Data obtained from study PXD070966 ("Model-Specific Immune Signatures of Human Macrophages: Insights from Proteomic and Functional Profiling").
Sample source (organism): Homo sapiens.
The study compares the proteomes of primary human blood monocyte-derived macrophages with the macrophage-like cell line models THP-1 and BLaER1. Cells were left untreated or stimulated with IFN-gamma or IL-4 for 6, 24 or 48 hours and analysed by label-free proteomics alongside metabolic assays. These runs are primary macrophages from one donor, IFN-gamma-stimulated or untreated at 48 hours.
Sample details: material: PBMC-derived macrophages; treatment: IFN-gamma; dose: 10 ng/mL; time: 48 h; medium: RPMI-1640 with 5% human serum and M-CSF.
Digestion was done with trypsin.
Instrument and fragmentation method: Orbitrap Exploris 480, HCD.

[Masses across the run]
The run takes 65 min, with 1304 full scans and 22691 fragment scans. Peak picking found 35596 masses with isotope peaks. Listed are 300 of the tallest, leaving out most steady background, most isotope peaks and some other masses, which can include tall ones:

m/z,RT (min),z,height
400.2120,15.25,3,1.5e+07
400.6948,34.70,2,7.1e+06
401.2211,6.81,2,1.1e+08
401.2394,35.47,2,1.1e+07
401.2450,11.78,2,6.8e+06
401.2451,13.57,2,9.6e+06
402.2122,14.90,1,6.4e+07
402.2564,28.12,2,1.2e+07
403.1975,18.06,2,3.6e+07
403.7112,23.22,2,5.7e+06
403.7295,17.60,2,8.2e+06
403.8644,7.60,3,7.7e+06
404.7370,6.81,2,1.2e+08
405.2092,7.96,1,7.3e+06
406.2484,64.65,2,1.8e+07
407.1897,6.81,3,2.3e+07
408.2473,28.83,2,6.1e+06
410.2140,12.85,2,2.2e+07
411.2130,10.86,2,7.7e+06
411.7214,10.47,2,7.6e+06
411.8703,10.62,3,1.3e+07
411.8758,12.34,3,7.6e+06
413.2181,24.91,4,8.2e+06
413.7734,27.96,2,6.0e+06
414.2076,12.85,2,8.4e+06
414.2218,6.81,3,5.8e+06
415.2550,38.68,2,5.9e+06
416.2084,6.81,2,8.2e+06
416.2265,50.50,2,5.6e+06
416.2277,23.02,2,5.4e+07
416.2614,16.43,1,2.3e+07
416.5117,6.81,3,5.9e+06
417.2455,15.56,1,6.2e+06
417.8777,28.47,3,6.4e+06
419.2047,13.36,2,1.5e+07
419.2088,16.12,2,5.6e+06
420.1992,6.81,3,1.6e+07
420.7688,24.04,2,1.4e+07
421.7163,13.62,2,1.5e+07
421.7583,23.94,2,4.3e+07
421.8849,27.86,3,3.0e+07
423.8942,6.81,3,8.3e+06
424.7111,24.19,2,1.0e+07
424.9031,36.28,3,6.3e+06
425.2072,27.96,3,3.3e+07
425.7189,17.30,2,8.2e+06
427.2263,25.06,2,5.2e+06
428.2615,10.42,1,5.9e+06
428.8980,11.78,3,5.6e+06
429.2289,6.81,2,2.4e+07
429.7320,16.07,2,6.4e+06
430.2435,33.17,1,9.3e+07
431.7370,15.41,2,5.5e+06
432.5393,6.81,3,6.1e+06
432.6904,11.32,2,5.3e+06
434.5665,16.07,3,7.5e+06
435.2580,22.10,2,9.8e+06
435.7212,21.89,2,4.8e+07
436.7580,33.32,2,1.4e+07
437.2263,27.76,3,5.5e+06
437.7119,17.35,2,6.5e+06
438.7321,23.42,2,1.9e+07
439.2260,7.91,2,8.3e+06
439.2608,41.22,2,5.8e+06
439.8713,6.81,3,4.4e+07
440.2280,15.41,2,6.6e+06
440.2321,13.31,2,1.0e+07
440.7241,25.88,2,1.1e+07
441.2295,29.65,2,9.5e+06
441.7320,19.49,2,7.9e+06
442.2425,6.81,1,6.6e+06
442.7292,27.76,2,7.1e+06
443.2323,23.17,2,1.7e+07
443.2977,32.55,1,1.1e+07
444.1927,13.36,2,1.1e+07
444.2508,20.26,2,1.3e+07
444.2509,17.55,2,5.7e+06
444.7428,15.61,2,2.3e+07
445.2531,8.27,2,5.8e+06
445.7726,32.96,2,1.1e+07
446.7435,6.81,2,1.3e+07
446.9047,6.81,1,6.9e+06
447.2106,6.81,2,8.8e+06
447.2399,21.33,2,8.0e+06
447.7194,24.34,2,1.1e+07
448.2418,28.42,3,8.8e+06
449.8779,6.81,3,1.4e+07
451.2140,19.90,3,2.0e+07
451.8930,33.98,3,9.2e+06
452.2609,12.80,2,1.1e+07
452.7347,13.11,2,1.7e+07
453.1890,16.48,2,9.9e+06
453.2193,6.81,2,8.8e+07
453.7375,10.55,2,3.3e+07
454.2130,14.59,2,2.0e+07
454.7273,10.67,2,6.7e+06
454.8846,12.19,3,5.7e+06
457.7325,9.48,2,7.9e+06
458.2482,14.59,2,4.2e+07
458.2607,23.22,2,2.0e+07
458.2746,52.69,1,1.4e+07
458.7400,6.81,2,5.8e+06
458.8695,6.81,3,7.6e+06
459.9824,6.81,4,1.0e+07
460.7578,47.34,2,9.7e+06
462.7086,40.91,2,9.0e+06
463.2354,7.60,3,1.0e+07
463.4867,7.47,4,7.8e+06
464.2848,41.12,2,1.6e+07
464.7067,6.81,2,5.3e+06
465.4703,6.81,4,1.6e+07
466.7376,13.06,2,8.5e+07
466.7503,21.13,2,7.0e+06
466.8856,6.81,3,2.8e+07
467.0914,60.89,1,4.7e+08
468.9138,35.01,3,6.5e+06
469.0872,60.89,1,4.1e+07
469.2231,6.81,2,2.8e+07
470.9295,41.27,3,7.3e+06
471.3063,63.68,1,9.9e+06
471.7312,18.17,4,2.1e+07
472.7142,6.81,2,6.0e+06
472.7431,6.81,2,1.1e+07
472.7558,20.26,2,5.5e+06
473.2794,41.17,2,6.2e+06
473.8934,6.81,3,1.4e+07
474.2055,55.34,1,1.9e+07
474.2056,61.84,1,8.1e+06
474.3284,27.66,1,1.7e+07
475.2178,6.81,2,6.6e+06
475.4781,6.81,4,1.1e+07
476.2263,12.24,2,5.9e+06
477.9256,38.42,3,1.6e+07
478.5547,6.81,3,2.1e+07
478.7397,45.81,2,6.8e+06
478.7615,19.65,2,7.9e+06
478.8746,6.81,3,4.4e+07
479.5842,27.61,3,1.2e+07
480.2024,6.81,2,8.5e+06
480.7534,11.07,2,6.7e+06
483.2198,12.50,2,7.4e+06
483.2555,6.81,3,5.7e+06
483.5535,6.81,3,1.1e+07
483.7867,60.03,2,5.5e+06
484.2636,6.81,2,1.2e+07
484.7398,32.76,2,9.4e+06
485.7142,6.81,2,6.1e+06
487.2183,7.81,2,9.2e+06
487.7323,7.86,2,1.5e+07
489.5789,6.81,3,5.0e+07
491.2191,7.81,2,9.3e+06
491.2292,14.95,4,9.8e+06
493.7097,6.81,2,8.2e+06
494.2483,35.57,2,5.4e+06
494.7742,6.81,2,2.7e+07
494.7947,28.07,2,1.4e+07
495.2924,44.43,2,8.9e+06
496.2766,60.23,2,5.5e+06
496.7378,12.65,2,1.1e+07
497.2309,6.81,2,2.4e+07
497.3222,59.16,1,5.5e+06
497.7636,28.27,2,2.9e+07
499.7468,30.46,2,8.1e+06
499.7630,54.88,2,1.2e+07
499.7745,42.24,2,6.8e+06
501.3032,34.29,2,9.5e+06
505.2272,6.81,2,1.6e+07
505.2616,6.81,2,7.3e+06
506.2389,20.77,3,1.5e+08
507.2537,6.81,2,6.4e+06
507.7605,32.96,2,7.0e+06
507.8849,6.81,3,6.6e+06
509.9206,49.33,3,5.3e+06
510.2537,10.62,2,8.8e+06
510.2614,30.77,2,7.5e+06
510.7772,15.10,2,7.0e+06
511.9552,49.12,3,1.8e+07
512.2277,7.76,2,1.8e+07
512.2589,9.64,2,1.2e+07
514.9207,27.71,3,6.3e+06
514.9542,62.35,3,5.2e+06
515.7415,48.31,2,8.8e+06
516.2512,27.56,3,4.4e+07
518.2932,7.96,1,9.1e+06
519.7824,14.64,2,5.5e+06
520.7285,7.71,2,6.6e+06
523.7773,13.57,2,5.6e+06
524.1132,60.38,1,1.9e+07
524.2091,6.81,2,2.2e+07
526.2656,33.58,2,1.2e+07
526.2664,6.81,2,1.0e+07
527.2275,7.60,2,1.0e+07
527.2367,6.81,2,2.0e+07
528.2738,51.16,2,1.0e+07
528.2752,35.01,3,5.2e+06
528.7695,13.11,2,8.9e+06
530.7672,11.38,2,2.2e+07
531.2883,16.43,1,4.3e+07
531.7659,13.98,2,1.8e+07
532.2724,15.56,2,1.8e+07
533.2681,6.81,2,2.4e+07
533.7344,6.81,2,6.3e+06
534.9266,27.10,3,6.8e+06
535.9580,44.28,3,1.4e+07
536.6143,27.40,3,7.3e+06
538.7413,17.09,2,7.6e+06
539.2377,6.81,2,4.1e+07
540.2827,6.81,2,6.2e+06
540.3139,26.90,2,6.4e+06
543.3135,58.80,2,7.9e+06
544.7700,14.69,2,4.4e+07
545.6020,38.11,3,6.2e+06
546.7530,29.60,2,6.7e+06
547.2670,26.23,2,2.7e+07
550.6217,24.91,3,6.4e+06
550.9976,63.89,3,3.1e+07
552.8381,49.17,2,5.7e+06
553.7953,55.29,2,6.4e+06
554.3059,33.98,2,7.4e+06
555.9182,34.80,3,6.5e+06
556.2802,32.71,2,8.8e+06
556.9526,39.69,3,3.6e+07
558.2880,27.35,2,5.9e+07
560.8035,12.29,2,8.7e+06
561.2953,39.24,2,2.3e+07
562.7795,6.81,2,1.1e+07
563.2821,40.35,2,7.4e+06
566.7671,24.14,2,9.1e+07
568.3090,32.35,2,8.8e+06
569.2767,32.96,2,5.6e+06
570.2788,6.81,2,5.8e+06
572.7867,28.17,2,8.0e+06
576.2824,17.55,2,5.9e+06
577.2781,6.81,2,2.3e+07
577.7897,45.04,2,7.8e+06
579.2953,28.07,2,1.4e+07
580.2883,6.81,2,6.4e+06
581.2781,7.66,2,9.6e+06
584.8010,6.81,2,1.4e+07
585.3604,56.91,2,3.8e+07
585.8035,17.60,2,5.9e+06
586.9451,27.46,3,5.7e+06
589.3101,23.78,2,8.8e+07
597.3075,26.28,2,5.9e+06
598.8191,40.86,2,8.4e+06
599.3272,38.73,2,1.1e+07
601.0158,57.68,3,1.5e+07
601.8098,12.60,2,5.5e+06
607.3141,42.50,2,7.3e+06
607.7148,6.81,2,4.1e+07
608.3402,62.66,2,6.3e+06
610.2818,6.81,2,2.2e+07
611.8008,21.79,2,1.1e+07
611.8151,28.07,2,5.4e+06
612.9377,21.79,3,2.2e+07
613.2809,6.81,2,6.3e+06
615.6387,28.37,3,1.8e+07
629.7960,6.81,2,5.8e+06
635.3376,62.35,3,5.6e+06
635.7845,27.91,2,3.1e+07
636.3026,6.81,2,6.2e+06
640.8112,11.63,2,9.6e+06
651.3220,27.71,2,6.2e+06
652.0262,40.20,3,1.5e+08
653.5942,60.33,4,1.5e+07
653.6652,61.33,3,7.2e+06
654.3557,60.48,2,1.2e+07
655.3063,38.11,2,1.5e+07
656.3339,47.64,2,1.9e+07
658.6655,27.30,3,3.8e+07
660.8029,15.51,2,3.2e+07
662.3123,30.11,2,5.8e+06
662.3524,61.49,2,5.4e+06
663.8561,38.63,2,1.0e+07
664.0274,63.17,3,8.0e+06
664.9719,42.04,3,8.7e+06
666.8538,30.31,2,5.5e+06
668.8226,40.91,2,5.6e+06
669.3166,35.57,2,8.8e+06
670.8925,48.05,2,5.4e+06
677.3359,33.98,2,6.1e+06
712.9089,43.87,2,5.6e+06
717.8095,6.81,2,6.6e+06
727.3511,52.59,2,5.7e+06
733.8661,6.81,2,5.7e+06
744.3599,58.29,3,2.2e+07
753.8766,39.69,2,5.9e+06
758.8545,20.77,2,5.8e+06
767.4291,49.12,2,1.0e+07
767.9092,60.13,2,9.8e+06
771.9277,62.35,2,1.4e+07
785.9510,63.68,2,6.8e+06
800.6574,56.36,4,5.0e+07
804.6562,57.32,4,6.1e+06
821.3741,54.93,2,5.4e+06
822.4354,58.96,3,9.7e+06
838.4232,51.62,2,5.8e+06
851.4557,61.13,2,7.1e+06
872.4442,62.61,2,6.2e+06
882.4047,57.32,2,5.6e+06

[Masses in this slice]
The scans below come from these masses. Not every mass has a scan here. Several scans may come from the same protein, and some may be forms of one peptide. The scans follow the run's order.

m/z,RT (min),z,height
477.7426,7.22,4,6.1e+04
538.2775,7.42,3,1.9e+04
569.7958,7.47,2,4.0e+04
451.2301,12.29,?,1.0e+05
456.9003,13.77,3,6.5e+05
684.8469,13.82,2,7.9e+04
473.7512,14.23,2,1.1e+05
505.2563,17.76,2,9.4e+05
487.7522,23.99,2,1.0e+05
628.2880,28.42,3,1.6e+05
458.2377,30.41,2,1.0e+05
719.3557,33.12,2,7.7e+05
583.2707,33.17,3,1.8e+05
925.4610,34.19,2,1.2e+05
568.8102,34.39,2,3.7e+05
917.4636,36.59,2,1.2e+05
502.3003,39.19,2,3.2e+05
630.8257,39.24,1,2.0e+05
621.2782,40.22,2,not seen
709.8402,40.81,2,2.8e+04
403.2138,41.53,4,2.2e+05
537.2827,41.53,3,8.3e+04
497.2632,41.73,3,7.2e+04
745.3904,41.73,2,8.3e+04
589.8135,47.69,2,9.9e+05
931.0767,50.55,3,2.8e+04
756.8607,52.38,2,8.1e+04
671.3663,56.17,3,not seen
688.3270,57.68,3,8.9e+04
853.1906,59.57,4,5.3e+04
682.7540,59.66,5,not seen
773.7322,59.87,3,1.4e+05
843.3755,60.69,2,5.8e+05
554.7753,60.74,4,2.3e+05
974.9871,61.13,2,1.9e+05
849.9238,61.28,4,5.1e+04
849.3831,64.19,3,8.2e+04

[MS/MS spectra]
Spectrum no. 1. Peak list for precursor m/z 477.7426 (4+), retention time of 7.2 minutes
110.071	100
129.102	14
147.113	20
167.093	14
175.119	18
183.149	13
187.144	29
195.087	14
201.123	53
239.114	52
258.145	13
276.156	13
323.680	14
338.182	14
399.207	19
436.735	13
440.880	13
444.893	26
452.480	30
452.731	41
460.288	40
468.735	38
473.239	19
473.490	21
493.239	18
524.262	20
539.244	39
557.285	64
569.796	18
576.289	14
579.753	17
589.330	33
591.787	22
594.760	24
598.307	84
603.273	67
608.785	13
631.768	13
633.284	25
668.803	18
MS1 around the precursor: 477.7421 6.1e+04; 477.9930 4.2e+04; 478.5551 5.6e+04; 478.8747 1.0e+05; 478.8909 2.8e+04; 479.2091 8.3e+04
Candidates: {"THVTHHPISDH(cam)EATLR": "doubtful", "THVTHHPISD(cam)HEATLR": "doubtful", "THVTHHPLSD(cam)HEATLR": "doubtful"}
Ions assigned under the best match:
mz,ion
110.071,imm(H)
598.307,y(10)++
557.285,y(14)+++
201.123,internal-VT
239.114,b(2)
452.731,y(15)++++ isotope
460.288,y(4)
589.330,y(5)
452.480,y(15)++++
444.893,y(11)+++
473.490,prec-NH3++++
524.262,y(13)+++
399.207,y(10)+++
473.239,prec-H2O++++
493.239,y(8)++
175.119,y(1)
576.289,b(5)
338.182,b(3)

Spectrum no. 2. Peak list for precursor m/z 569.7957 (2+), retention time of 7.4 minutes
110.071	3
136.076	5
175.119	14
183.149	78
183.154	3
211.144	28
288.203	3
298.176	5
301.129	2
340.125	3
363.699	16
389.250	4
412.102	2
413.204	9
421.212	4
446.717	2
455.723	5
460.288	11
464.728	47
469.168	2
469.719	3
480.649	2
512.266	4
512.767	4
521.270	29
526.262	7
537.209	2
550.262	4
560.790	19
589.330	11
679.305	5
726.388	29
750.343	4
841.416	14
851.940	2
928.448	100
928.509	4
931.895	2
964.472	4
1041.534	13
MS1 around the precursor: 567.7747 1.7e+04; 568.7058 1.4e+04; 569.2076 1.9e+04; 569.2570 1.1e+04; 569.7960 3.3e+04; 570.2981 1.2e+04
Candidates: {"PISDHEATLR": "tentative", "PLSDHEATLR": "tentative"}
The I/L forms fit the peaks equally well.
Ions assigned under the best match:
mz,ion
928.448,y(8)
183.149,a(2)
464.728,y(8)++
521.270,y(9)++
726.388,y(6)
211.144,b(2)
560.790,prec-H2O++
363.699,y(6)++
841.416,y(7)
175.119,y(1)
1041.534,y(9)
460.288,y(4)
589.330,y(5)
413.204,b(4)
679.305,b(6)
455.723,y(8)-H2O++
298.176,b(3)
389.250,y(3)
750.343,b(7)
512.767,y(9)-H2O++ isotope
421.212,y(7)++
512.266,y(9)-H2O++
964.472,b(9)
550.262,b(5)
288.203,y(2)
110.071,imm(H)
340.125,internal-SDH
469.168,internal-SDHE

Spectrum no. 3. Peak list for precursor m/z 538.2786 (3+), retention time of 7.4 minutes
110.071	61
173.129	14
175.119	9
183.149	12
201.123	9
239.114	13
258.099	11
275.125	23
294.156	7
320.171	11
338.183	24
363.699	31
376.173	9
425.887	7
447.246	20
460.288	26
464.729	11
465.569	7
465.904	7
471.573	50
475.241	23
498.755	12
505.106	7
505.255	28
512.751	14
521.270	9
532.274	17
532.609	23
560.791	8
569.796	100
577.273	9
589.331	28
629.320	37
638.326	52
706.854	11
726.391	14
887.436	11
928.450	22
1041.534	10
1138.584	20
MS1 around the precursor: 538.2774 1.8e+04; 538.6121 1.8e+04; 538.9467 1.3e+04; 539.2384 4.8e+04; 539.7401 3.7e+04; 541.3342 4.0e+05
Candidates: {"VTHHPISDHEATLR": "tentative", "VTHHPLSDHEATLR": "tentative"}
The I/L forms fit the peaks equally well.
Ions assigned under the best match:
mz,ion
569.796,y(10)++
110.071,imm(H)
638.326,y(11)++
471.573,y(12)+++
629.320,y(11)-H2O++
363.699,y(6)++
589.331,y(5)
505.255,y(13)+++
460.288,y(4)
338.183,b(3)
475.241,b(4)
275.125,internal-HH
532.609,prec-H2O+++ isotope
928.450,y(8)
1138.584,y(10)
447.246,a(4)
532.274,prec-H2O+++
726.391,y(6)
173.129,a(2)
512.751,b(9)++
239.114,internal-TH
706.854,y(12)++
887.436,b(8)
464.729,y(8)++
320.171,b(3)-H2O
1041.534,y(9)
376.173,internal-THH
577.273,b(10)++
175.119,y(1)
201.123,b(2)
521.270,y(9)++
560.791,y(10)-H2O++
425.887,y(11)+++

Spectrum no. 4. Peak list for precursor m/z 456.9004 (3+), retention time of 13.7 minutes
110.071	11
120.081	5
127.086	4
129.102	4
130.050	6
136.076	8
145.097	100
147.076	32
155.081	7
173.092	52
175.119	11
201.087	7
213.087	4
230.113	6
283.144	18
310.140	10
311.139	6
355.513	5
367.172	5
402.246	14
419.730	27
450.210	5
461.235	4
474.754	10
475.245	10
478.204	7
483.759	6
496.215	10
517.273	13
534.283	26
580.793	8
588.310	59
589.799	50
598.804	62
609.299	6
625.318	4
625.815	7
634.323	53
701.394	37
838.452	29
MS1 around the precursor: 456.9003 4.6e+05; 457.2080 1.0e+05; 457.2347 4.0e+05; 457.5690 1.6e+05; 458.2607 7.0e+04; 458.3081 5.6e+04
Candidates: {"TAETQHIADQVR": "confident"}
Ions assigned:
mz,ion
145.097,a(2)
598.804,y(10)++
588.310,y(5)
634.323,y(11)++
173.092,b(2)
589.799,y(10)-H2O++
701.394,y(6)
838.452,y(7)
419.730,y(7)++
534.283,y(9)++
402.246,y(3)
517.273,y(4)
175.119,y(1)
110.071,imm(H)
475.245,y(8)-NH3++
474.754,y(8)-H2O++
496.215,internal-ETQH
155.081,b(2)-H2O
201.087,internal-AE
625.815,y(11)-NH3++
230.113,internal-TQ
483.759,y(8)++
367.172,internal-TQH
625.318,y(11)-H2O++

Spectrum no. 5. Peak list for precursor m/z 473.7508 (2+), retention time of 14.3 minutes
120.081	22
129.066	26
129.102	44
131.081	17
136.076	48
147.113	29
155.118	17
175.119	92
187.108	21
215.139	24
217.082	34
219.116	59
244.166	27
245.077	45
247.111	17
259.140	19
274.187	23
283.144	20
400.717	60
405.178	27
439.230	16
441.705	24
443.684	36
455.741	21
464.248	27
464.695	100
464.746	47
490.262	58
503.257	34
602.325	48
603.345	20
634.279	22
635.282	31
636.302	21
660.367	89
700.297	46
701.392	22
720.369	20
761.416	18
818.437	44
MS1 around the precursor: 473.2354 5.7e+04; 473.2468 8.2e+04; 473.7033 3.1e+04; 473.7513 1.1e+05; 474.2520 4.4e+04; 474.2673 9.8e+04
Candidates: {"GAGTGLSEVR": "confident"}
Ions assigned:
mz,ion
175.119,y(1)
660.367,y(6)
400.717,y(8)-H2O++
490.262,y(4)
464.746,prec-H2O++
818.437,y(8)
129.066,b(2)
274.187,y(2)
603.345,y(5)
761.416,y(7)
439.230,b(6)-H2O

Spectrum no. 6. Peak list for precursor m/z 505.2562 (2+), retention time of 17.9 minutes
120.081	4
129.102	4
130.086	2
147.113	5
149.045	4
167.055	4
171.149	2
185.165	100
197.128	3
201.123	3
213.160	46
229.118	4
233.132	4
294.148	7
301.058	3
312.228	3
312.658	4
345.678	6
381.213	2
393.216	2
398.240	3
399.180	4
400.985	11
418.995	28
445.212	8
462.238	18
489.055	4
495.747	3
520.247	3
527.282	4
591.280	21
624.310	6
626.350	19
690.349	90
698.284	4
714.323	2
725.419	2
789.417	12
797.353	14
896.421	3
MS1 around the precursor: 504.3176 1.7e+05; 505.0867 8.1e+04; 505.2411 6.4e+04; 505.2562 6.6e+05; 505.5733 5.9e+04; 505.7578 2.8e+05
Candidates: {"LVVEC(cam)VM(diox)K": "fairly confident"}
Ions assigned:
mz,ion
185.165,a(2)
213.160,b(2)
797.353,y(6)
147.113,y(1)
129.102,y(1)-H2O
698.284,y(5)
399.180,y(6)++
312.228,b(3)
896.421,y(7)
130.086,y(1)-NH3

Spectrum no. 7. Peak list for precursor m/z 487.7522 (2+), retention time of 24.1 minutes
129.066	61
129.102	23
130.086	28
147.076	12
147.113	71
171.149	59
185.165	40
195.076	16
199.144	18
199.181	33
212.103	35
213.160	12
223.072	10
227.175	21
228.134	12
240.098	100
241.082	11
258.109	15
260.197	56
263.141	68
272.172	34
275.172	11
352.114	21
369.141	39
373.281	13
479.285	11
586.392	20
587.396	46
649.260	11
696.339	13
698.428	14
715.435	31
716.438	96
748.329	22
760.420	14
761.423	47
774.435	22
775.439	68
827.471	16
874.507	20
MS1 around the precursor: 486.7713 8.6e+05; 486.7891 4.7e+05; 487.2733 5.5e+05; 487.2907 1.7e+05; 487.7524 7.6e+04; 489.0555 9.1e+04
Candidates: {"LLVDM(ox)DPR": "fairly confident"}
Ions assigned:
mz,ion
272.172,y(2)
199.181,a(2)
748.329,y(6)
227.175,b(2)
649.260,y(5)

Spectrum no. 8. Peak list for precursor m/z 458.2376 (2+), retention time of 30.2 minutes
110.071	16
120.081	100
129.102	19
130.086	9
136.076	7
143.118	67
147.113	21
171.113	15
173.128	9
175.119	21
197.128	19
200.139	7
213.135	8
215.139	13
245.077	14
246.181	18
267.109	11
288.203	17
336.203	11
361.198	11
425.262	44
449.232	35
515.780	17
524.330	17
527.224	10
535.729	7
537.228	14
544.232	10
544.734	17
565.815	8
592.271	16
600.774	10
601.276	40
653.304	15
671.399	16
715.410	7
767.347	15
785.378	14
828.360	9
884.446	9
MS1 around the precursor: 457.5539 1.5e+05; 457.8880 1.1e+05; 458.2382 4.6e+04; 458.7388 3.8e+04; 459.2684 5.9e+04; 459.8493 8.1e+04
Candidates: {"EDFVHLR": "confident"}
Ions assigned:
mz,ion
120.081,imm(F)
425.262,y(3)
449.232,prec-H2O++
175.119,y(1)
524.330,y(4)
288.203,y(2)
110.071,imm(H)
671.399,y(5)
245.077,b(2)
336.203,y(5)++

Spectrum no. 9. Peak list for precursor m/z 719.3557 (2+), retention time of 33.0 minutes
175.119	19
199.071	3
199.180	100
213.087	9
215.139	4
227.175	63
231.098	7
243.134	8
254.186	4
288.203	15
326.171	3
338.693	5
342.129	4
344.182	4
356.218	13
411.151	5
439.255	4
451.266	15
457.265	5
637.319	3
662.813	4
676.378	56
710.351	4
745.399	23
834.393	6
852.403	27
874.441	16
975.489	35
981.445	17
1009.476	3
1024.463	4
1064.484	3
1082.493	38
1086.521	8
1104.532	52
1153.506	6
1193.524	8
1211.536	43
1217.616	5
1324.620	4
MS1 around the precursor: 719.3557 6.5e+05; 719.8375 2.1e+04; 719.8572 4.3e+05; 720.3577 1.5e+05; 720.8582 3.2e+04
Candidates: {"LEIQQM(ox)FDELR": "confident"}
Ions assigned:
mz,ion
1082.493,y(8)
175.119,y(1)
288.203,y(2)
356.218,b(3)
243.134,b(2)
1324.620,y(10)
215.139,a(2)
662.813,y(10)++
710.351,prec-H2O++
1064.484,y(8)-H2O

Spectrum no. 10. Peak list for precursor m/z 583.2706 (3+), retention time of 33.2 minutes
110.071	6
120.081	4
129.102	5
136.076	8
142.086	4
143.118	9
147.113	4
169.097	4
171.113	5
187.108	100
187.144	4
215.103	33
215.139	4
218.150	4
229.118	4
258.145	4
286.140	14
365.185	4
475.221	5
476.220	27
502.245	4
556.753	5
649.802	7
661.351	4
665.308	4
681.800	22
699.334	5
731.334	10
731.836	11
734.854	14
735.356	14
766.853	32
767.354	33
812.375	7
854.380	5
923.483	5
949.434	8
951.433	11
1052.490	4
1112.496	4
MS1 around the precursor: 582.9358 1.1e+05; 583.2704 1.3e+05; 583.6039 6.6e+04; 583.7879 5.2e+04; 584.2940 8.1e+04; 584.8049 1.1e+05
Candidates: {"DVAVSYYHFYHM(ox)AK with an M+1 precursor": "confident"}
Ions assigned:
mz,ion
187.108,a(2)
215.103,b(2)
767.354,y(12)++ isotope
766.853,y(12)++
681.800,y(10)++
735.356,y(12)-CH4SO++ isotope
286.140,b(3)
734.854,y(12)-CH4SO++
731.836,y(11)++ isotope
731.334,y(11)++
143.118,internal-VA-CO
949.434,y(7)
136.076,imm(Y)
649.802,y(10)-CH4SO++
812.375,y(6)
110.071,imm(H)
171.113,internal-VA
699.334,y(11)-CH4SO++
129.102,y(1)-H2O
556.753,y(8)++
475.221,y(7)++
365.185,y(3)
147.113,y(1)
258.145,a(3)
502.245,y(4)
665.308,y(5)
218.150,y(2)
120.081,imm(F)
1112.496,y(8)

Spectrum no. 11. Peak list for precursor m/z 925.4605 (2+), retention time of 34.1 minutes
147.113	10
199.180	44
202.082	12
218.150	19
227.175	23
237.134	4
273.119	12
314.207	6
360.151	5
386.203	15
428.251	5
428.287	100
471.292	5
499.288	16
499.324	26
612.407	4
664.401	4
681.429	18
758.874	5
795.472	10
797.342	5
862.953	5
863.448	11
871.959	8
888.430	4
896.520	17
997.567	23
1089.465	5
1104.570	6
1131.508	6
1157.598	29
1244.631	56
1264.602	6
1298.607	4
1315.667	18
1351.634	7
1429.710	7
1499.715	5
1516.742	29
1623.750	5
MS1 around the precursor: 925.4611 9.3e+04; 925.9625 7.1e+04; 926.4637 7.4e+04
Candidates: unidentified

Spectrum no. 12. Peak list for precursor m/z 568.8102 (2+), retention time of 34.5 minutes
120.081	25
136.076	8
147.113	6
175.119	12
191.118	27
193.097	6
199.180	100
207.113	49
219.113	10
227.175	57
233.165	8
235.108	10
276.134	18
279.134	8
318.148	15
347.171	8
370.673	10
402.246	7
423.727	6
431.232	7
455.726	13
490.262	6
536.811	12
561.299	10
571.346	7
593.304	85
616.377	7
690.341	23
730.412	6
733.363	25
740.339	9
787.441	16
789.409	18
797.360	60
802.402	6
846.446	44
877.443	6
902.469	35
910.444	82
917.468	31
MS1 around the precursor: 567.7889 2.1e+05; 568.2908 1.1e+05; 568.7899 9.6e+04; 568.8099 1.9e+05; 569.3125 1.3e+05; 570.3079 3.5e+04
Candidates: {"LILGM(ox)PTYGR": "confident"}
Ions assigned:
mz,ion
199.180,a(2)
593.304,y(5)
910.444,y(8)
797.360,y(7)
227.175,b(2)
846.446,y(8)-CH4SO
733.363,y(7)-CH4SO
318.148,internal-LGM(ox)
455.726,y(8)++
536.811,prec-CH4SO++
175.119,y(1)
370.673,y(6)++
740.339,y(6)
136.076,imm(Y)
431.232,internal-ILGM(ox)
423.727,y(8)-CH4SO++

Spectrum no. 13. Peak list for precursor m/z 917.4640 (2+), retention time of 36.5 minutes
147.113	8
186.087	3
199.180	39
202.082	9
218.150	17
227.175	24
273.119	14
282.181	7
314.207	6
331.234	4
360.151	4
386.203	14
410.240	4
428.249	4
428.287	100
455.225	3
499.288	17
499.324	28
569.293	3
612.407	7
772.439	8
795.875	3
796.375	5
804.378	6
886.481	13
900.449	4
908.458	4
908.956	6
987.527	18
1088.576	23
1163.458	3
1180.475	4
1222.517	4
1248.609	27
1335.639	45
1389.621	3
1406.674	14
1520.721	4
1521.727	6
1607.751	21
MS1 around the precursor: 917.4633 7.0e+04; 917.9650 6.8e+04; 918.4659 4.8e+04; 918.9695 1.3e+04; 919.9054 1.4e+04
Candidates: {"IISNASC(cam)TTNC(cam)LAPLAK": "confident"}
Ions assigned:
mz,ion
428.287,y(4)
1335.639,y(12)
199.180,a(2)
499.324,y(5)
1248.609,y(11)
227.175,b(2)
1088.576,y(10)
1607.751,y(15)
987.527,y(9)
218.150,y(2)
499.288,b(5)
273.119,internal-SNA
386.203,internal-ISNA
1406.674,y(13)
886.481,y(8)
202.082,internal-SN
772.439,y(7)
147.113,y(1)
282.181,internal-LAP
612.407,y(6)
314.207,b(3)
908.956,prec-NH3++
804.378,y(15)++
1521.727,y(14) isotope
1520.721,y(14)
360.151,internal-SNAS
908.458,prec-H2O++
331.234,y(3)
1222.517,b(11)
428.249,b(4)
410.240,b(4)-H2O
1389.621,b(13)-NH3
569.293,b(6)-NH3
186.087,internal-NA

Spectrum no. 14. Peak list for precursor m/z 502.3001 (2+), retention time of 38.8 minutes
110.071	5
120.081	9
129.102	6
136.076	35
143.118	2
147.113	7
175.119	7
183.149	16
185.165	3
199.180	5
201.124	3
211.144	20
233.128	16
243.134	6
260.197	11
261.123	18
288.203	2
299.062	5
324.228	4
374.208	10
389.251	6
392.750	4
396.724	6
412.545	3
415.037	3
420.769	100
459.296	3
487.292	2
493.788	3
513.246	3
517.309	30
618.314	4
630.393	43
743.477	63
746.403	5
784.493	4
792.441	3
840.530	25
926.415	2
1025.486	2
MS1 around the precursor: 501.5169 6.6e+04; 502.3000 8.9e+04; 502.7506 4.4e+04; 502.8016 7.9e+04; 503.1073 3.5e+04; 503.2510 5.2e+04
Candidates: {"YPLIQTLR": "confident"}
Ions assigned:
mz,ion
420.769,y(7)++
743.477,y(6)
630.393,y(5)
136.076,imm(Y)
517.309,y(4)
840.530,y(7)
211.144,internal-PL
261.123,b(2)
233.128,a(2)
183.149,internal-PL-CO
374.208,b(3)
175.119,y(1)
389.251,y(3)
324.228,internal-PLI
493.788,prec-NH3++
459.296,a(4)
487.292,b(4)
288.203,y(2)

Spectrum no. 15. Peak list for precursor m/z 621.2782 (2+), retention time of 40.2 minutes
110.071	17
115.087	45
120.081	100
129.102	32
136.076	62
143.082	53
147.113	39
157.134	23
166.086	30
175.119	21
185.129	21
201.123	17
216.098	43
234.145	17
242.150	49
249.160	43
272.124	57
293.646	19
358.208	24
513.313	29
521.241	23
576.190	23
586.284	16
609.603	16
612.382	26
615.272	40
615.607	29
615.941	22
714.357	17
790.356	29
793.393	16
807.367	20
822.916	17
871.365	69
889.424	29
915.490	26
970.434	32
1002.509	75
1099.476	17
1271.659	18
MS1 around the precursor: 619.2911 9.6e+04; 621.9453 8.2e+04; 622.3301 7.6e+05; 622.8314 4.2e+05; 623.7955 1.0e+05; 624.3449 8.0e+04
Candidates: {"AAEVWMDEYK": "leaning"}
Ions assigned:
mz,ion
871.365,y(6)
136.076,imm(Y)
272.124,b(3)
143.082,b(2)
115.087,a(2)
147.113,y(1)
970.434,y(7)
129.102,y(1)-H2O
1099.476,y(8)

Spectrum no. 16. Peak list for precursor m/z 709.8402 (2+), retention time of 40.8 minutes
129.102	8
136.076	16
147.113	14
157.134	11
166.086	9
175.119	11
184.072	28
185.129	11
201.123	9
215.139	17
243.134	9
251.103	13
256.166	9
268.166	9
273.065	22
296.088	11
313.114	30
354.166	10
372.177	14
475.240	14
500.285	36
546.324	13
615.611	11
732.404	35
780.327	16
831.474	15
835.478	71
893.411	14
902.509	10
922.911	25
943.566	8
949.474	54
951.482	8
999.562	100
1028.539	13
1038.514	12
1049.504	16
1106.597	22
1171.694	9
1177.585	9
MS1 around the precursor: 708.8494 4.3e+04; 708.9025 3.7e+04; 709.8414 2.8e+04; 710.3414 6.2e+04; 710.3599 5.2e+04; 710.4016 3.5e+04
Candidates: unassigned

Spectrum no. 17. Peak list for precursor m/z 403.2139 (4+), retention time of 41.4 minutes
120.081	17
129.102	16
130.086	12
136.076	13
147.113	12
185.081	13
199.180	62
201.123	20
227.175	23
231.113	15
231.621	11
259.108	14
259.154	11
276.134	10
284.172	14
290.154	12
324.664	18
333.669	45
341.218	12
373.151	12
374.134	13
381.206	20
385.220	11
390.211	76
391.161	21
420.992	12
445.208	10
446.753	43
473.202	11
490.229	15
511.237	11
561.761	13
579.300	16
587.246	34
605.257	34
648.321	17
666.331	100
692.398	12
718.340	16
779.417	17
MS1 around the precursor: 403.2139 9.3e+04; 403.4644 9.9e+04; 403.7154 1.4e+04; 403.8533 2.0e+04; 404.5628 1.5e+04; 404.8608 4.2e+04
Candidates: {"QFDVDILISGHTHK": "confident"}
Ions assigned:
mz,ion
666.331,y(6)
390.211,y(7)++
199.180,internal-IL-CO
333.669,y(6)++
446.753,y(8)++
605.257,b(5)
587.246,b(5)-H2O
227.175,internal-IL
391.161,b(3)
381.206,y(7)-H2O++
201.123,internal-IS
324.664,y(6)-H2O++
120.081,imm(F)
779.417,y(7)
648.321,y(6)-H2O
129.102,y(1)-H2O
579.300,y(5)
718.340,b(6)
490.229,b(4)
284.172,y(2)
259.108,b(2)-NH3
374.134,b(3)-NH3
290.154,y(5)++
147.113,y(1)
373.151,b(3)-H2O
130.086,y(1)-NH3
385.220,y(3)
473.202,b(4)-NH3
276.134,b(2)

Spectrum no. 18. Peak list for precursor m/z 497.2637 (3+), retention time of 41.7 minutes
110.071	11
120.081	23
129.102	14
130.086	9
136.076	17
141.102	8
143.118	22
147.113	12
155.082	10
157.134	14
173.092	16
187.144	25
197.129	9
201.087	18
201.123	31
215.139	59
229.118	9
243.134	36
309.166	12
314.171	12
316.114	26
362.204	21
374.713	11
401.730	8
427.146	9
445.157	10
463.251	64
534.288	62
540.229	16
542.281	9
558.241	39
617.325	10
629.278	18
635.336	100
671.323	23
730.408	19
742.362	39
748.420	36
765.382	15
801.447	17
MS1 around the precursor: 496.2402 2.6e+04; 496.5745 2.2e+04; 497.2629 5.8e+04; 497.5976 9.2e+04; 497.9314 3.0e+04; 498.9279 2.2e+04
Candidates: {"LEAEDIALTATSQK": "confident"}
Ions assigned:
mz,ion
635.336,y(6)
463.251,y(4)
534.288,y(5)
215.139,a(2)
742.362,b(7)
558.241,b(5)
243.134,b(2)
748.420,y(7)
201.123,internal-DI-CO
316.114,internal-AED
671.323,b(6)
362.204,y(3)
730.408,y(7)-H2O
201.087,internal-EA
801.447,y(8)-H2O
540.229,b(5)-H2O
173.092,y(3)-NH3++
129.102,y(1)-H2O
314.171,b(3)
309.166,y(6)-H2O++
147.113,y(1)
374.713,y(7)++
445.157,internal-EAED
617.325,y(6)-H2O
229.118,internal-DI
130.086,y(1)-NH3

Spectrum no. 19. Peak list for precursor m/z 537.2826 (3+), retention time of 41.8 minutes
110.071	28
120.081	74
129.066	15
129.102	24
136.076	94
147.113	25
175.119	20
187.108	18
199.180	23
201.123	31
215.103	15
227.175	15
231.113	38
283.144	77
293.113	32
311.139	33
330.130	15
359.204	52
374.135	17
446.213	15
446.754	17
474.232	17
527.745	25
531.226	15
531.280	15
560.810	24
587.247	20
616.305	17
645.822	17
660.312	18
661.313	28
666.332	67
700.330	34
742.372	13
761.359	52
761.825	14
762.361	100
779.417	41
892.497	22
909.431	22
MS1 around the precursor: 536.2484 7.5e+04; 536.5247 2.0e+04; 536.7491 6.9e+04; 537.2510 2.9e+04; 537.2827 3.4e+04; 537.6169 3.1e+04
Same neutral mass as scan 17, at another charge and at about the same time. The peaks in common include that scan's y(1), y(6), y(7) and y(8)++.
Candidates: {"QFDVDILISGHTHK": "fairly confident"}
Ions assigned:
mz,ion
120.081,imm(F)
666.332,y(6)
779.417,y(7)
700.330,b(6)-H2O
110.071,imm(H)
147.113,y(1)
560.810,y(10)++
129.102,y(1)-H2O
892.497,y(8)
587.247,b(5)-H2O
374.135,b(3)-NH3
446.754,y(8)++
531.280,prec-H2O+++
330.130,internal-DVD
Probable second peptide in the scan: YFTWDPSR, charge 2, m/z 536.25; its peaks: y(1) 175.119, b(2) 311.139, y(3) 359.204, y(4) 474.232, y(5) 660.312, y(6) 761.359

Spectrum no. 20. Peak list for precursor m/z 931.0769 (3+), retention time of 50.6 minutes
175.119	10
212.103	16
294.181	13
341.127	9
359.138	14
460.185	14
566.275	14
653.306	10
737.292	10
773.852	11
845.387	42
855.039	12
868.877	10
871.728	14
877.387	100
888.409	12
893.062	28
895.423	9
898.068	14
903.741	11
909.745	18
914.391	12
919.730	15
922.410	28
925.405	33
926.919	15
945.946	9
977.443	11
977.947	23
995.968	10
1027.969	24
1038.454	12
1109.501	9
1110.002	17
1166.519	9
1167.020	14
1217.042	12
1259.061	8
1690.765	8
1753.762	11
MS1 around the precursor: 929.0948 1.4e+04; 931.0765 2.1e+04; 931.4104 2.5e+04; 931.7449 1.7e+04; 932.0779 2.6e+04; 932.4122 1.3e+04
Candidates: {"NPM(ox)TNYTTVPQEFM(diox)DHSISPFMR": "doubtful", "NPM(ox)TNYTTVPQEFMDHSISPFM(diox)R": "doubtful"}
These differ only in where the modification sits.
Ions assigned under the best match:
mz,ion
877.387,y(14)++
925.405,prec-NH3+++
893.062,y(22)+++
1027.969,y(17)++
977.947,y(16)++ isotope
909.745,prec-CH4SO+++
1110.002,y(18)++ isotope
212.103,b(2)
926.919,y(15)++
359.138,b(3)
460.185,b(4)
1167.020,y(19)++ isotope
1217.042,y(20)++
1038.454,b(9)
1753.762,y(14)
977.443,y(16)++
868.877,y(14)-NH3++
737.292,b(6)
175.119,y(1)
341.127,b(3)-H2O
1166.519,y(19)++
1109.501,y(18)++

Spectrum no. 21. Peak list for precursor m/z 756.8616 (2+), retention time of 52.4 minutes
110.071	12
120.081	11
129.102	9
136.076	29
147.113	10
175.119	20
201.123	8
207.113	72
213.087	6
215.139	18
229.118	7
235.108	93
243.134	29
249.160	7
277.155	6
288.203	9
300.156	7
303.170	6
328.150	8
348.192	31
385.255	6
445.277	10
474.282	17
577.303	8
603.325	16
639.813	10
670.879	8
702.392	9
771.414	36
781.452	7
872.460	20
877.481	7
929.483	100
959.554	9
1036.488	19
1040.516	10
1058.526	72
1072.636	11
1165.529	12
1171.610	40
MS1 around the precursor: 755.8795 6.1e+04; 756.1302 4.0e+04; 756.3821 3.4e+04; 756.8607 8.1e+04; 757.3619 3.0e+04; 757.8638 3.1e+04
Candidates: no reliable match

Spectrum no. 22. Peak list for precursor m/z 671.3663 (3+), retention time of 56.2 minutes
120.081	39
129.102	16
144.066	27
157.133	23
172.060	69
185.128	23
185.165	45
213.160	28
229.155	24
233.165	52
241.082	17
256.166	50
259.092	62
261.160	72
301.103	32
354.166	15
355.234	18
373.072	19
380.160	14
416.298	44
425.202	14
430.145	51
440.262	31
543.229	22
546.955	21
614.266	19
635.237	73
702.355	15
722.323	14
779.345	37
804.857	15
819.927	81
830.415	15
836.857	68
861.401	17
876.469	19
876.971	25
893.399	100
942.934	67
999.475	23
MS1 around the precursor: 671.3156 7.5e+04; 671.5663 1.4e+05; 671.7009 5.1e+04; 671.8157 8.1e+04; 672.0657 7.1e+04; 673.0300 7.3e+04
Candidates: {"FLIPNASQAESK(cam)VFYLK": "doubtful"}
Ions assigned:
mz,ion
819.927,y(14)++
261.160,b(2)
233.165,a(2)
120.081,imm(F)
876.971,y(15)++ isotope
546.955,y(14)+++
876.469,y(15)++
129.102,y(1)-H2O

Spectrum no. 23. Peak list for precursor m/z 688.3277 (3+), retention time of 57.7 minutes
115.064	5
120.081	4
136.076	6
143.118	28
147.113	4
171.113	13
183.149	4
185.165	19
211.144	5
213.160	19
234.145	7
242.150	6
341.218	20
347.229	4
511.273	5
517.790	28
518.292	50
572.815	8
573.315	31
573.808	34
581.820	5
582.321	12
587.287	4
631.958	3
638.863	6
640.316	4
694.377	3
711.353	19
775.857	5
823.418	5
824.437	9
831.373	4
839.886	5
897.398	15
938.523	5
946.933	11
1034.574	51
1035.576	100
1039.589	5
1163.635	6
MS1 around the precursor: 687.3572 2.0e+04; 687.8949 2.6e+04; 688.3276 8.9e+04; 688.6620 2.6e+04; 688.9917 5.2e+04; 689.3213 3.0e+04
Candidates: not identified

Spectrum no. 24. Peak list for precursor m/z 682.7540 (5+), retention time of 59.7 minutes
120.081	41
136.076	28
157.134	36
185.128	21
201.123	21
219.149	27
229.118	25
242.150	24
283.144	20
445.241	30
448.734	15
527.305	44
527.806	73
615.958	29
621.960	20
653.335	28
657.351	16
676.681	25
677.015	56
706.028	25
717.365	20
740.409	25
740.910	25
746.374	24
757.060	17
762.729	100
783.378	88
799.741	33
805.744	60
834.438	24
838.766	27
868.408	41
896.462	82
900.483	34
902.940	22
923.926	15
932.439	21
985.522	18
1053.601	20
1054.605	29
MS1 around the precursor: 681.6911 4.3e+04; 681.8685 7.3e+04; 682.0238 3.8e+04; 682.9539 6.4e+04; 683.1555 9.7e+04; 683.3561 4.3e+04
Candidates: {"VIHDNFGIVEGLM(ox)TTVHAITATQK(cam)TVDGPSGK": "doubtful", "VIHDNFGIVEGLM(ox)TTVH(cam)AITATQKTVDGPSGK": "doubtful"}
These differ only in where the modification sits.
Ions assigned under the best match:
mz,ion
762.729,y(22)+++
783.378,b(7)
896.462,b(8)
805.744,y(23)+++
120.081,imm(F)
445.241,y(5)
838.766,y(24)+++
706.028,y(20)+++
834.438,y(16)++
448.734,b(8)++

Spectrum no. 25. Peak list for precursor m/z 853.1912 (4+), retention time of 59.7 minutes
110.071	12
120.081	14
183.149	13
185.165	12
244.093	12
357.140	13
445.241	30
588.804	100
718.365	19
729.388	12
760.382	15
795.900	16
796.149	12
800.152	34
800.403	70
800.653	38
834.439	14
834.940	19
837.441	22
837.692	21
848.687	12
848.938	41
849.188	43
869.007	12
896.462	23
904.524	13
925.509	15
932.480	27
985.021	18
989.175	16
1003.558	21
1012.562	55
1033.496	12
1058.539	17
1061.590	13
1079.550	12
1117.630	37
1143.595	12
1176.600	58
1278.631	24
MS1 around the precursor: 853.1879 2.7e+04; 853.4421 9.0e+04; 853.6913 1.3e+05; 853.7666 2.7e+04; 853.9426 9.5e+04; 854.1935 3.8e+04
Candidates: {"VIHDNFGIVEGLM(ox)TTVHAITATQK(cam)TVDGPSGK": "doubtful", "VIHDNFGIVEGLM(ox)TTVH(cam)AITATQKTVDGPSGK": "doubtful"}
These differ only in where the modification sits.
Ions assigned under the best match:
mz,ion
800.403,y(30)++++ isotope
849.188,prec-NH3++++ isotope
848.938,prec-NH3++++
800.653,y(30)++++ 2nd isotope
800.152,y(30)++++
445.241,y(5)
896.462,b(8)
834.940,y(16)++ isotope
985.021,y(19)++
1058.539,y(20)++
989.175,b(27)+++
760.382,y(8)
834.439,y(16)++
120.081,imm(F)
357.140,internal-DGPS
1143.595,y(22)++
110.071,imm(H)
185.165,a(2)
848.687,prec-H2O++++

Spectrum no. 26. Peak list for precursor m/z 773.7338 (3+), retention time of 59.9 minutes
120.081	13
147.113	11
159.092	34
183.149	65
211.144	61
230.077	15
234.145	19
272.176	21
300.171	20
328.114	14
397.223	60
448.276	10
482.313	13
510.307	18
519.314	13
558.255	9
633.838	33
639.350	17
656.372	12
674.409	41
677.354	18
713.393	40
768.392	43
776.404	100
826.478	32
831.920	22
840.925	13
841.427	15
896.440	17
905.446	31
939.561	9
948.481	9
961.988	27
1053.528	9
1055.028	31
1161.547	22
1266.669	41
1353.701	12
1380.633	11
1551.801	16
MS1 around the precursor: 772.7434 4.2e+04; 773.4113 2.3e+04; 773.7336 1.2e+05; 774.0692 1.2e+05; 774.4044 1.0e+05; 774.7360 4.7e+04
Candidates: {"PLWIEEPTSPDDILGHATISK": "confident"}
Ions assigned:
mz,ion
776.404,y(15)++
183.149,a(2)
211.144,b(2)
397.223,b(3)
768.392,b(6)
1266.669,y(12)
713.393,y(7)
159.092,imm(W)
633.838,y(12)++
826.478,y(8)
1055.028,y(19)++
905.446,y(17)++
961.988,y(18)++
831.920,y(16)-H2O++
272.176,internal-LW-CO
300.171,internal-LW
234.145,y(2)
677.354,y(13)++
510.307,b(4)
896.440,y(17)-H2O++
639.350,b(5)
1551.801,y(15)
841.427,y(16)++ isotope
328.114,internal-PDD
482.313,a(4)
519.314,y(5)
840.925,y(16)++
1353.701,y(13)
656.372,y(6)
1380.633,b(12)
147.113,y(1)
448.276,y(4)
939.561,y(9)
1053.528,b(9)
558.255,internal-WIEE
948.481,b(8)-H2O

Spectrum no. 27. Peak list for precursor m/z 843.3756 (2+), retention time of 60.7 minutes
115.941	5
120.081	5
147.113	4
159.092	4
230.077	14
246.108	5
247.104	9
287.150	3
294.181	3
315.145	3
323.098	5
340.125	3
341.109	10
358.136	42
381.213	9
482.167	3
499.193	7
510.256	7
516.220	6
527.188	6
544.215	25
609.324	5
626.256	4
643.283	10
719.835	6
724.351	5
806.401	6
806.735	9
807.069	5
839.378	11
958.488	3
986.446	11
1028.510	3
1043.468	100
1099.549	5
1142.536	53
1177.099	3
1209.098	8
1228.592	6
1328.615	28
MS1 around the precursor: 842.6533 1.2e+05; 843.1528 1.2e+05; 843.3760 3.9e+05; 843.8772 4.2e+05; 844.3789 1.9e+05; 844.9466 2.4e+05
Candidates: {"DNQWVGFDDVESFK": "confident"}
Ions assigned:
mz,ion
1043.468,y(9)
1142.536,y(10)
358.136,b(3)
1328.615,y(11)
544.215,b(4)
230.077,b(2)
839.378,y(7)
986.446,y(8)
643.283,b(5)
341.109,b(3)-NH3
381.213,y(3)
510.256,y(4)
719.835,y(12)-H2O++
527.188,b(4)-NH3
516.220,a(4)
120.081,imm(F)
724.351,y(6)
609.324,y(5)
626.256,b(5)-NH3
159.092,imm(W)
147.113,y(1)
315.145,internal-QW
340.125,b(3)-H2O
287.150,internal-QW-CO
294.181,y(2)

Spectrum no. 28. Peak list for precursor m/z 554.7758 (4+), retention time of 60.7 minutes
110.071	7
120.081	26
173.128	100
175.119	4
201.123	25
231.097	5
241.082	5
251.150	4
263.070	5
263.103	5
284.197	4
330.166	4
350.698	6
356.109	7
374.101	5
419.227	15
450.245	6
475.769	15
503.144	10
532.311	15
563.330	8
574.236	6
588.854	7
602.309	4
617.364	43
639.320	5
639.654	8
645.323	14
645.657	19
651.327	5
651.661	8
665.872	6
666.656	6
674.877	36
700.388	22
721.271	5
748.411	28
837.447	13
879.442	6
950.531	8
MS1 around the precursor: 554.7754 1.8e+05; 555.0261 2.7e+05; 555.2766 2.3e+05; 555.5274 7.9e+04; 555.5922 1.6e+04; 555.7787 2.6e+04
Candidates: {"SLEEDM(ox)FDGLILHHLFQR": "confident"}
Ions assigned:
mz,ion
173.128,a(2)
617.364,y(10)++
674.877,y(11)++
748.411,y(12)++
120.081,imm(F)
201.123,b(2)
700.388,y(5)
419.227,y(6)++
532.311,y(8)++
475.769,y(7)++
837.447,y(6)
563.330,y(4)
950.531,y(7)
110.071,imm(H)
588.854,y(9)++
879.442,y(14)++
350.698,y(5)++
450.245,y(3)
574.236,b(5)
665.872,y(11)-H2O++
721.271,b(6)
263.103,internal-FD
263.070,internal-DM(ox)
251.150,internal-LH
175.119,y(1)
284.197,internal-GLI
330.166,b(3)

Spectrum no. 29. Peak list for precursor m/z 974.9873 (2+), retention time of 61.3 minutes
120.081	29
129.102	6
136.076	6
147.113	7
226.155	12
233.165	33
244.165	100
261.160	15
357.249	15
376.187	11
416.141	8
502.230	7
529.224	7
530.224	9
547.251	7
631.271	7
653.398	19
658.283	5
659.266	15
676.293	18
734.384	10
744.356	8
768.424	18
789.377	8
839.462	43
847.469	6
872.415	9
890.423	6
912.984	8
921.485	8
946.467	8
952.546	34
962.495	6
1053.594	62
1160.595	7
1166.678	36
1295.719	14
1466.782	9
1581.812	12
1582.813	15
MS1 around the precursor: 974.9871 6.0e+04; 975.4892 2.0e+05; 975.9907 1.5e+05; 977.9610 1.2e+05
Candidates: unknown

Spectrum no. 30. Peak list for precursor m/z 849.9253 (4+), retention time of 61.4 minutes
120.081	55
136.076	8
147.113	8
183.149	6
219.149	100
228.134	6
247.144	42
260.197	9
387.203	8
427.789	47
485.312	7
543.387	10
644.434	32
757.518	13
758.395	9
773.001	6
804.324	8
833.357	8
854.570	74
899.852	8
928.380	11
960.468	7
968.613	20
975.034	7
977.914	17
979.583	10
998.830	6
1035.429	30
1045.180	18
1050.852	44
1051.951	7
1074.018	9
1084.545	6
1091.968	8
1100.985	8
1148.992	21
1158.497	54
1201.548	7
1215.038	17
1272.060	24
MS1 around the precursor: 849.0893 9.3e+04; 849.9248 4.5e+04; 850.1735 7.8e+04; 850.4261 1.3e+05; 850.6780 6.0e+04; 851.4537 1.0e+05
Candidates: {"FVSAIEGM(ox)HP(ox)NQEDHETFVDINPLTGIILK": "doubtful", "FVSAIEGM(ox)H(ox)PNQEDHETFVDINPLTGIILK": "doubtful", "FVSAIEGM(ox)HPNQEDH(ox)ETFVDINPLTGIILK": "doubtful"}
These differ only in where the modification sits.
Ions assigned under the best match:
mz,ion
219.149,a(2)
854.570,y(8)
120.081,imm(F)
1158.497,b(20)++
427.789,y(8)++
1050.852,y(28)+++
247.144,b(2)
644.434,y(6)
1272.060,b(22)++
968.613,y(9)
977.914,b(17)++
1215.038,b(21)++
757.518,y(7)
543.387,y(5)
260.197,y(2)
147.113,y(1)
1100.985,b(19)++
387.203,b(4)-H2O
960.468,y(25)+++
228.134,internal-IN

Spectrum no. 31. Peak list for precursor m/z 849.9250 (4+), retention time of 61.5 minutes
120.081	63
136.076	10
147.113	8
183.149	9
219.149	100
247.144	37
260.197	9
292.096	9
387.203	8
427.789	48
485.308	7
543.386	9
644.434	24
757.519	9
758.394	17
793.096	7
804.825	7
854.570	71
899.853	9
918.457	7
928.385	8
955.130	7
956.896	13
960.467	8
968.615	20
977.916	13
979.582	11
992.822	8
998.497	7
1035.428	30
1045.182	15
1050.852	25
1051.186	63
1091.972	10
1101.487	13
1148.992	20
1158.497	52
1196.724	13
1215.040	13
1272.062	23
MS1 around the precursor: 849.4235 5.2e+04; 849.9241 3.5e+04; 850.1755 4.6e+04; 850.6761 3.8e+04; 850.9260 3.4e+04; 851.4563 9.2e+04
Candidates: {"FVSAIEGM(ox)HP(ox)NQEDHETFVDINPLTGIILK": "doubtful", "FVSAIEGM(ox)H(ox)PNQEDHETFVDINPLTGIILK": "doubtful", "FVSAIEGM(ox)HPNQEDH(ox)ETFVDINPLTGIILK": "doubtful"}
These differ only in where the modification sits.
Ions assigned under the best match:
mz,ion
219.149,a(2)
854.570,y(8)
120.081,imm(F)
1051.186,y(28)+++ isotope
1158.497,b(20)++
427.789,y(8)++
247.144,b(2)
1050.852,y(28)+++
644.434,y(6)
1272.062,b(22)++
968.615,y(9)
1215.040,b(21)++
977.916,b(17)++
1196.724,y(11)
1091.972,b(19)-H2O++
757.519,y(7)
260.197,y(2)
543.386,y(5)
147.113,y(1)
387.203,b(4)-H2O
960.467,y(25)+++

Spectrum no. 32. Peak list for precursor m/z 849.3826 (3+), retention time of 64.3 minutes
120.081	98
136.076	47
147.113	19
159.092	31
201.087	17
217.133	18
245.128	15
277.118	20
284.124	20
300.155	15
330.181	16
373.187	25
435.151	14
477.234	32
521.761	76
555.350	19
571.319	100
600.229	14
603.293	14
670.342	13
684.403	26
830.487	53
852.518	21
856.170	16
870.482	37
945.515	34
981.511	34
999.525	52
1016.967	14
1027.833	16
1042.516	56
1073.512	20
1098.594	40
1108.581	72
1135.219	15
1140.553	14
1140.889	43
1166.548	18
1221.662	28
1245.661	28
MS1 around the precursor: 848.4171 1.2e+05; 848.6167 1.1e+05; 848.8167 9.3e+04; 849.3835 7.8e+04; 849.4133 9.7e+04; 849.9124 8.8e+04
Candidates: {"YSFDGLDLDWEYPGSQGSPAVDK": "tentative"}
Ions assigned:
mz,ion
120.081,imm(F)
521.761,y(11)++
1042.516,y(11)
136.076,imm(Y)
159.092,imm(W)
147.113,y(1)
300.155,y(6)-NH3++
603.293,y(12)++

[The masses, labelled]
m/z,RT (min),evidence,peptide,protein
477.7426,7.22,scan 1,THVTHHPISDH(cam)EATLR (only a guess),"HLA-C (or a close relative), if the peptide is right"
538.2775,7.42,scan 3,VTHHPISDHEATLR (I or L uncertain),HLA-C (or a close relative)
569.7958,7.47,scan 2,PISDHEATLR (I or L uncertain),HLA-C (or a close relative)
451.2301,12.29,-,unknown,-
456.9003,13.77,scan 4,TAETQHIADQVR,CSTB
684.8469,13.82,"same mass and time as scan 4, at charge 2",TAETQHIADQVR,CSTB
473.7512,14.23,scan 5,GAGTGLSEVR,ERMP1
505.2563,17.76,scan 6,LVVEC(cam)VM(diox)K,FABP4
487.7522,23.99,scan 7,LLVDM(ox)DPR,ENOSF1
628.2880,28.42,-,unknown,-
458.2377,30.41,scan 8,EDFVHLR,CSTB
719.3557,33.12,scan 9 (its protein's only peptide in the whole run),LEIQQM(ox)FDELR,MAP3K21 (rests on one peptide)
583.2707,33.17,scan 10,DVAVSYYHFYHM(ox)AK with an M+1 precursor,SULT1A1 (or a close relative)
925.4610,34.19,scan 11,unknown,-
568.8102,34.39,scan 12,LILGM(ox)PTYGR,CHIT1
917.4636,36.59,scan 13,IISNASC(cam)TTNC(cam)LAPLAK,GAPDH
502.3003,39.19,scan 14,YPLIQTLR,CHIT1
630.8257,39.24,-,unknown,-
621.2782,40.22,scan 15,AAEVWMDEYK (uncertain),-
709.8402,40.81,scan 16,unknown,-
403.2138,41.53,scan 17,QFDVDILISGHTHK,VPS29
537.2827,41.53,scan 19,QFDVDILISGHTHK,VPS29
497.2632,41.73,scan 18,LEAEDIALTATSQK,PARVG
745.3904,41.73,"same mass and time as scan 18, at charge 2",LEAEDIALTATSQK,PARVG
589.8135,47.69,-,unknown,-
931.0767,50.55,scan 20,NPM(ox)TNYTTVPQEFM(diox)DHSISPFMR (only a guess),"SULT1A1, if the peptide is right"
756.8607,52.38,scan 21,unknown,-
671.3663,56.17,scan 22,FLIPNASQAESK(cam)VFYLK (only a guess),"YWHAZ, if the peptide is right"
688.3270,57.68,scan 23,unknown,-
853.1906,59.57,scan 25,VIHDNFGIVEGLM(ox)TTVHAITATQK(cam)TVDGPSGK (only a guess),"GAPDH, if the peptide is right"
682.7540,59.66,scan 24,VIHDNFGIVEGLM(ox)TTVHAITATQK(cam)TVDGPSGK (only a guess),"GAPDH, if the peptide is right"
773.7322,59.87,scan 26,PLWIEEPTSPDDILGHATISK,ENOSF1
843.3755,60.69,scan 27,DNQWVGFDDVESFK,CHIT1
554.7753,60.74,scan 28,SLEEDM(ox)FDGLILHHLFQR,PARVG
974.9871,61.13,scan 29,unknown,-
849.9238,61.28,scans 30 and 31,FVSAIEGM(ox)HP(ox)NQEDHETFVDINPLTGIILK (only a guess),"SCARB2, if the peptide is right"
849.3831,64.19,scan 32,YSFDGLDLDWEYPGSQGSPAVDK (uncertain),"CHIT1, if the peptide is right"

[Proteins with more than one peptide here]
- Scans 2 and 3: 2 peptides of HLA class I histocompatibility antigen, C alpha chain (HLA-C, P10321). These scans cover residues 213-226 of its 366 residues. Each could also come from a close relative. Scan 1 may belong here too.
- Scans 4 and 8: 2 peptides of Cystatin-B (CSTB, P04080). These scans cover residues 13-24 and 62-68 of its 98 residues.
- Scans 7 and 26: 2 peptides of Mitochondrial enolase superfamily member 1 (ENOSF1, Q7L5Y1). These scans cover residues 137-144 and 272-292 of its 443 residues.
- Scans 12, 14 and 27: 3 peptides of Chitotriosidase-1 (CHIT1, Q13231). These scans cover residues 260-269, 328-341 and 375-382 of its 466 residues. Scan 32 may belong here too.
- Scans 18 and 28: 2 peptides of Gamma-parvin (PARVG, Q9HBI0). These scans cover residues 67-84 and 90-103 of its 331 residues.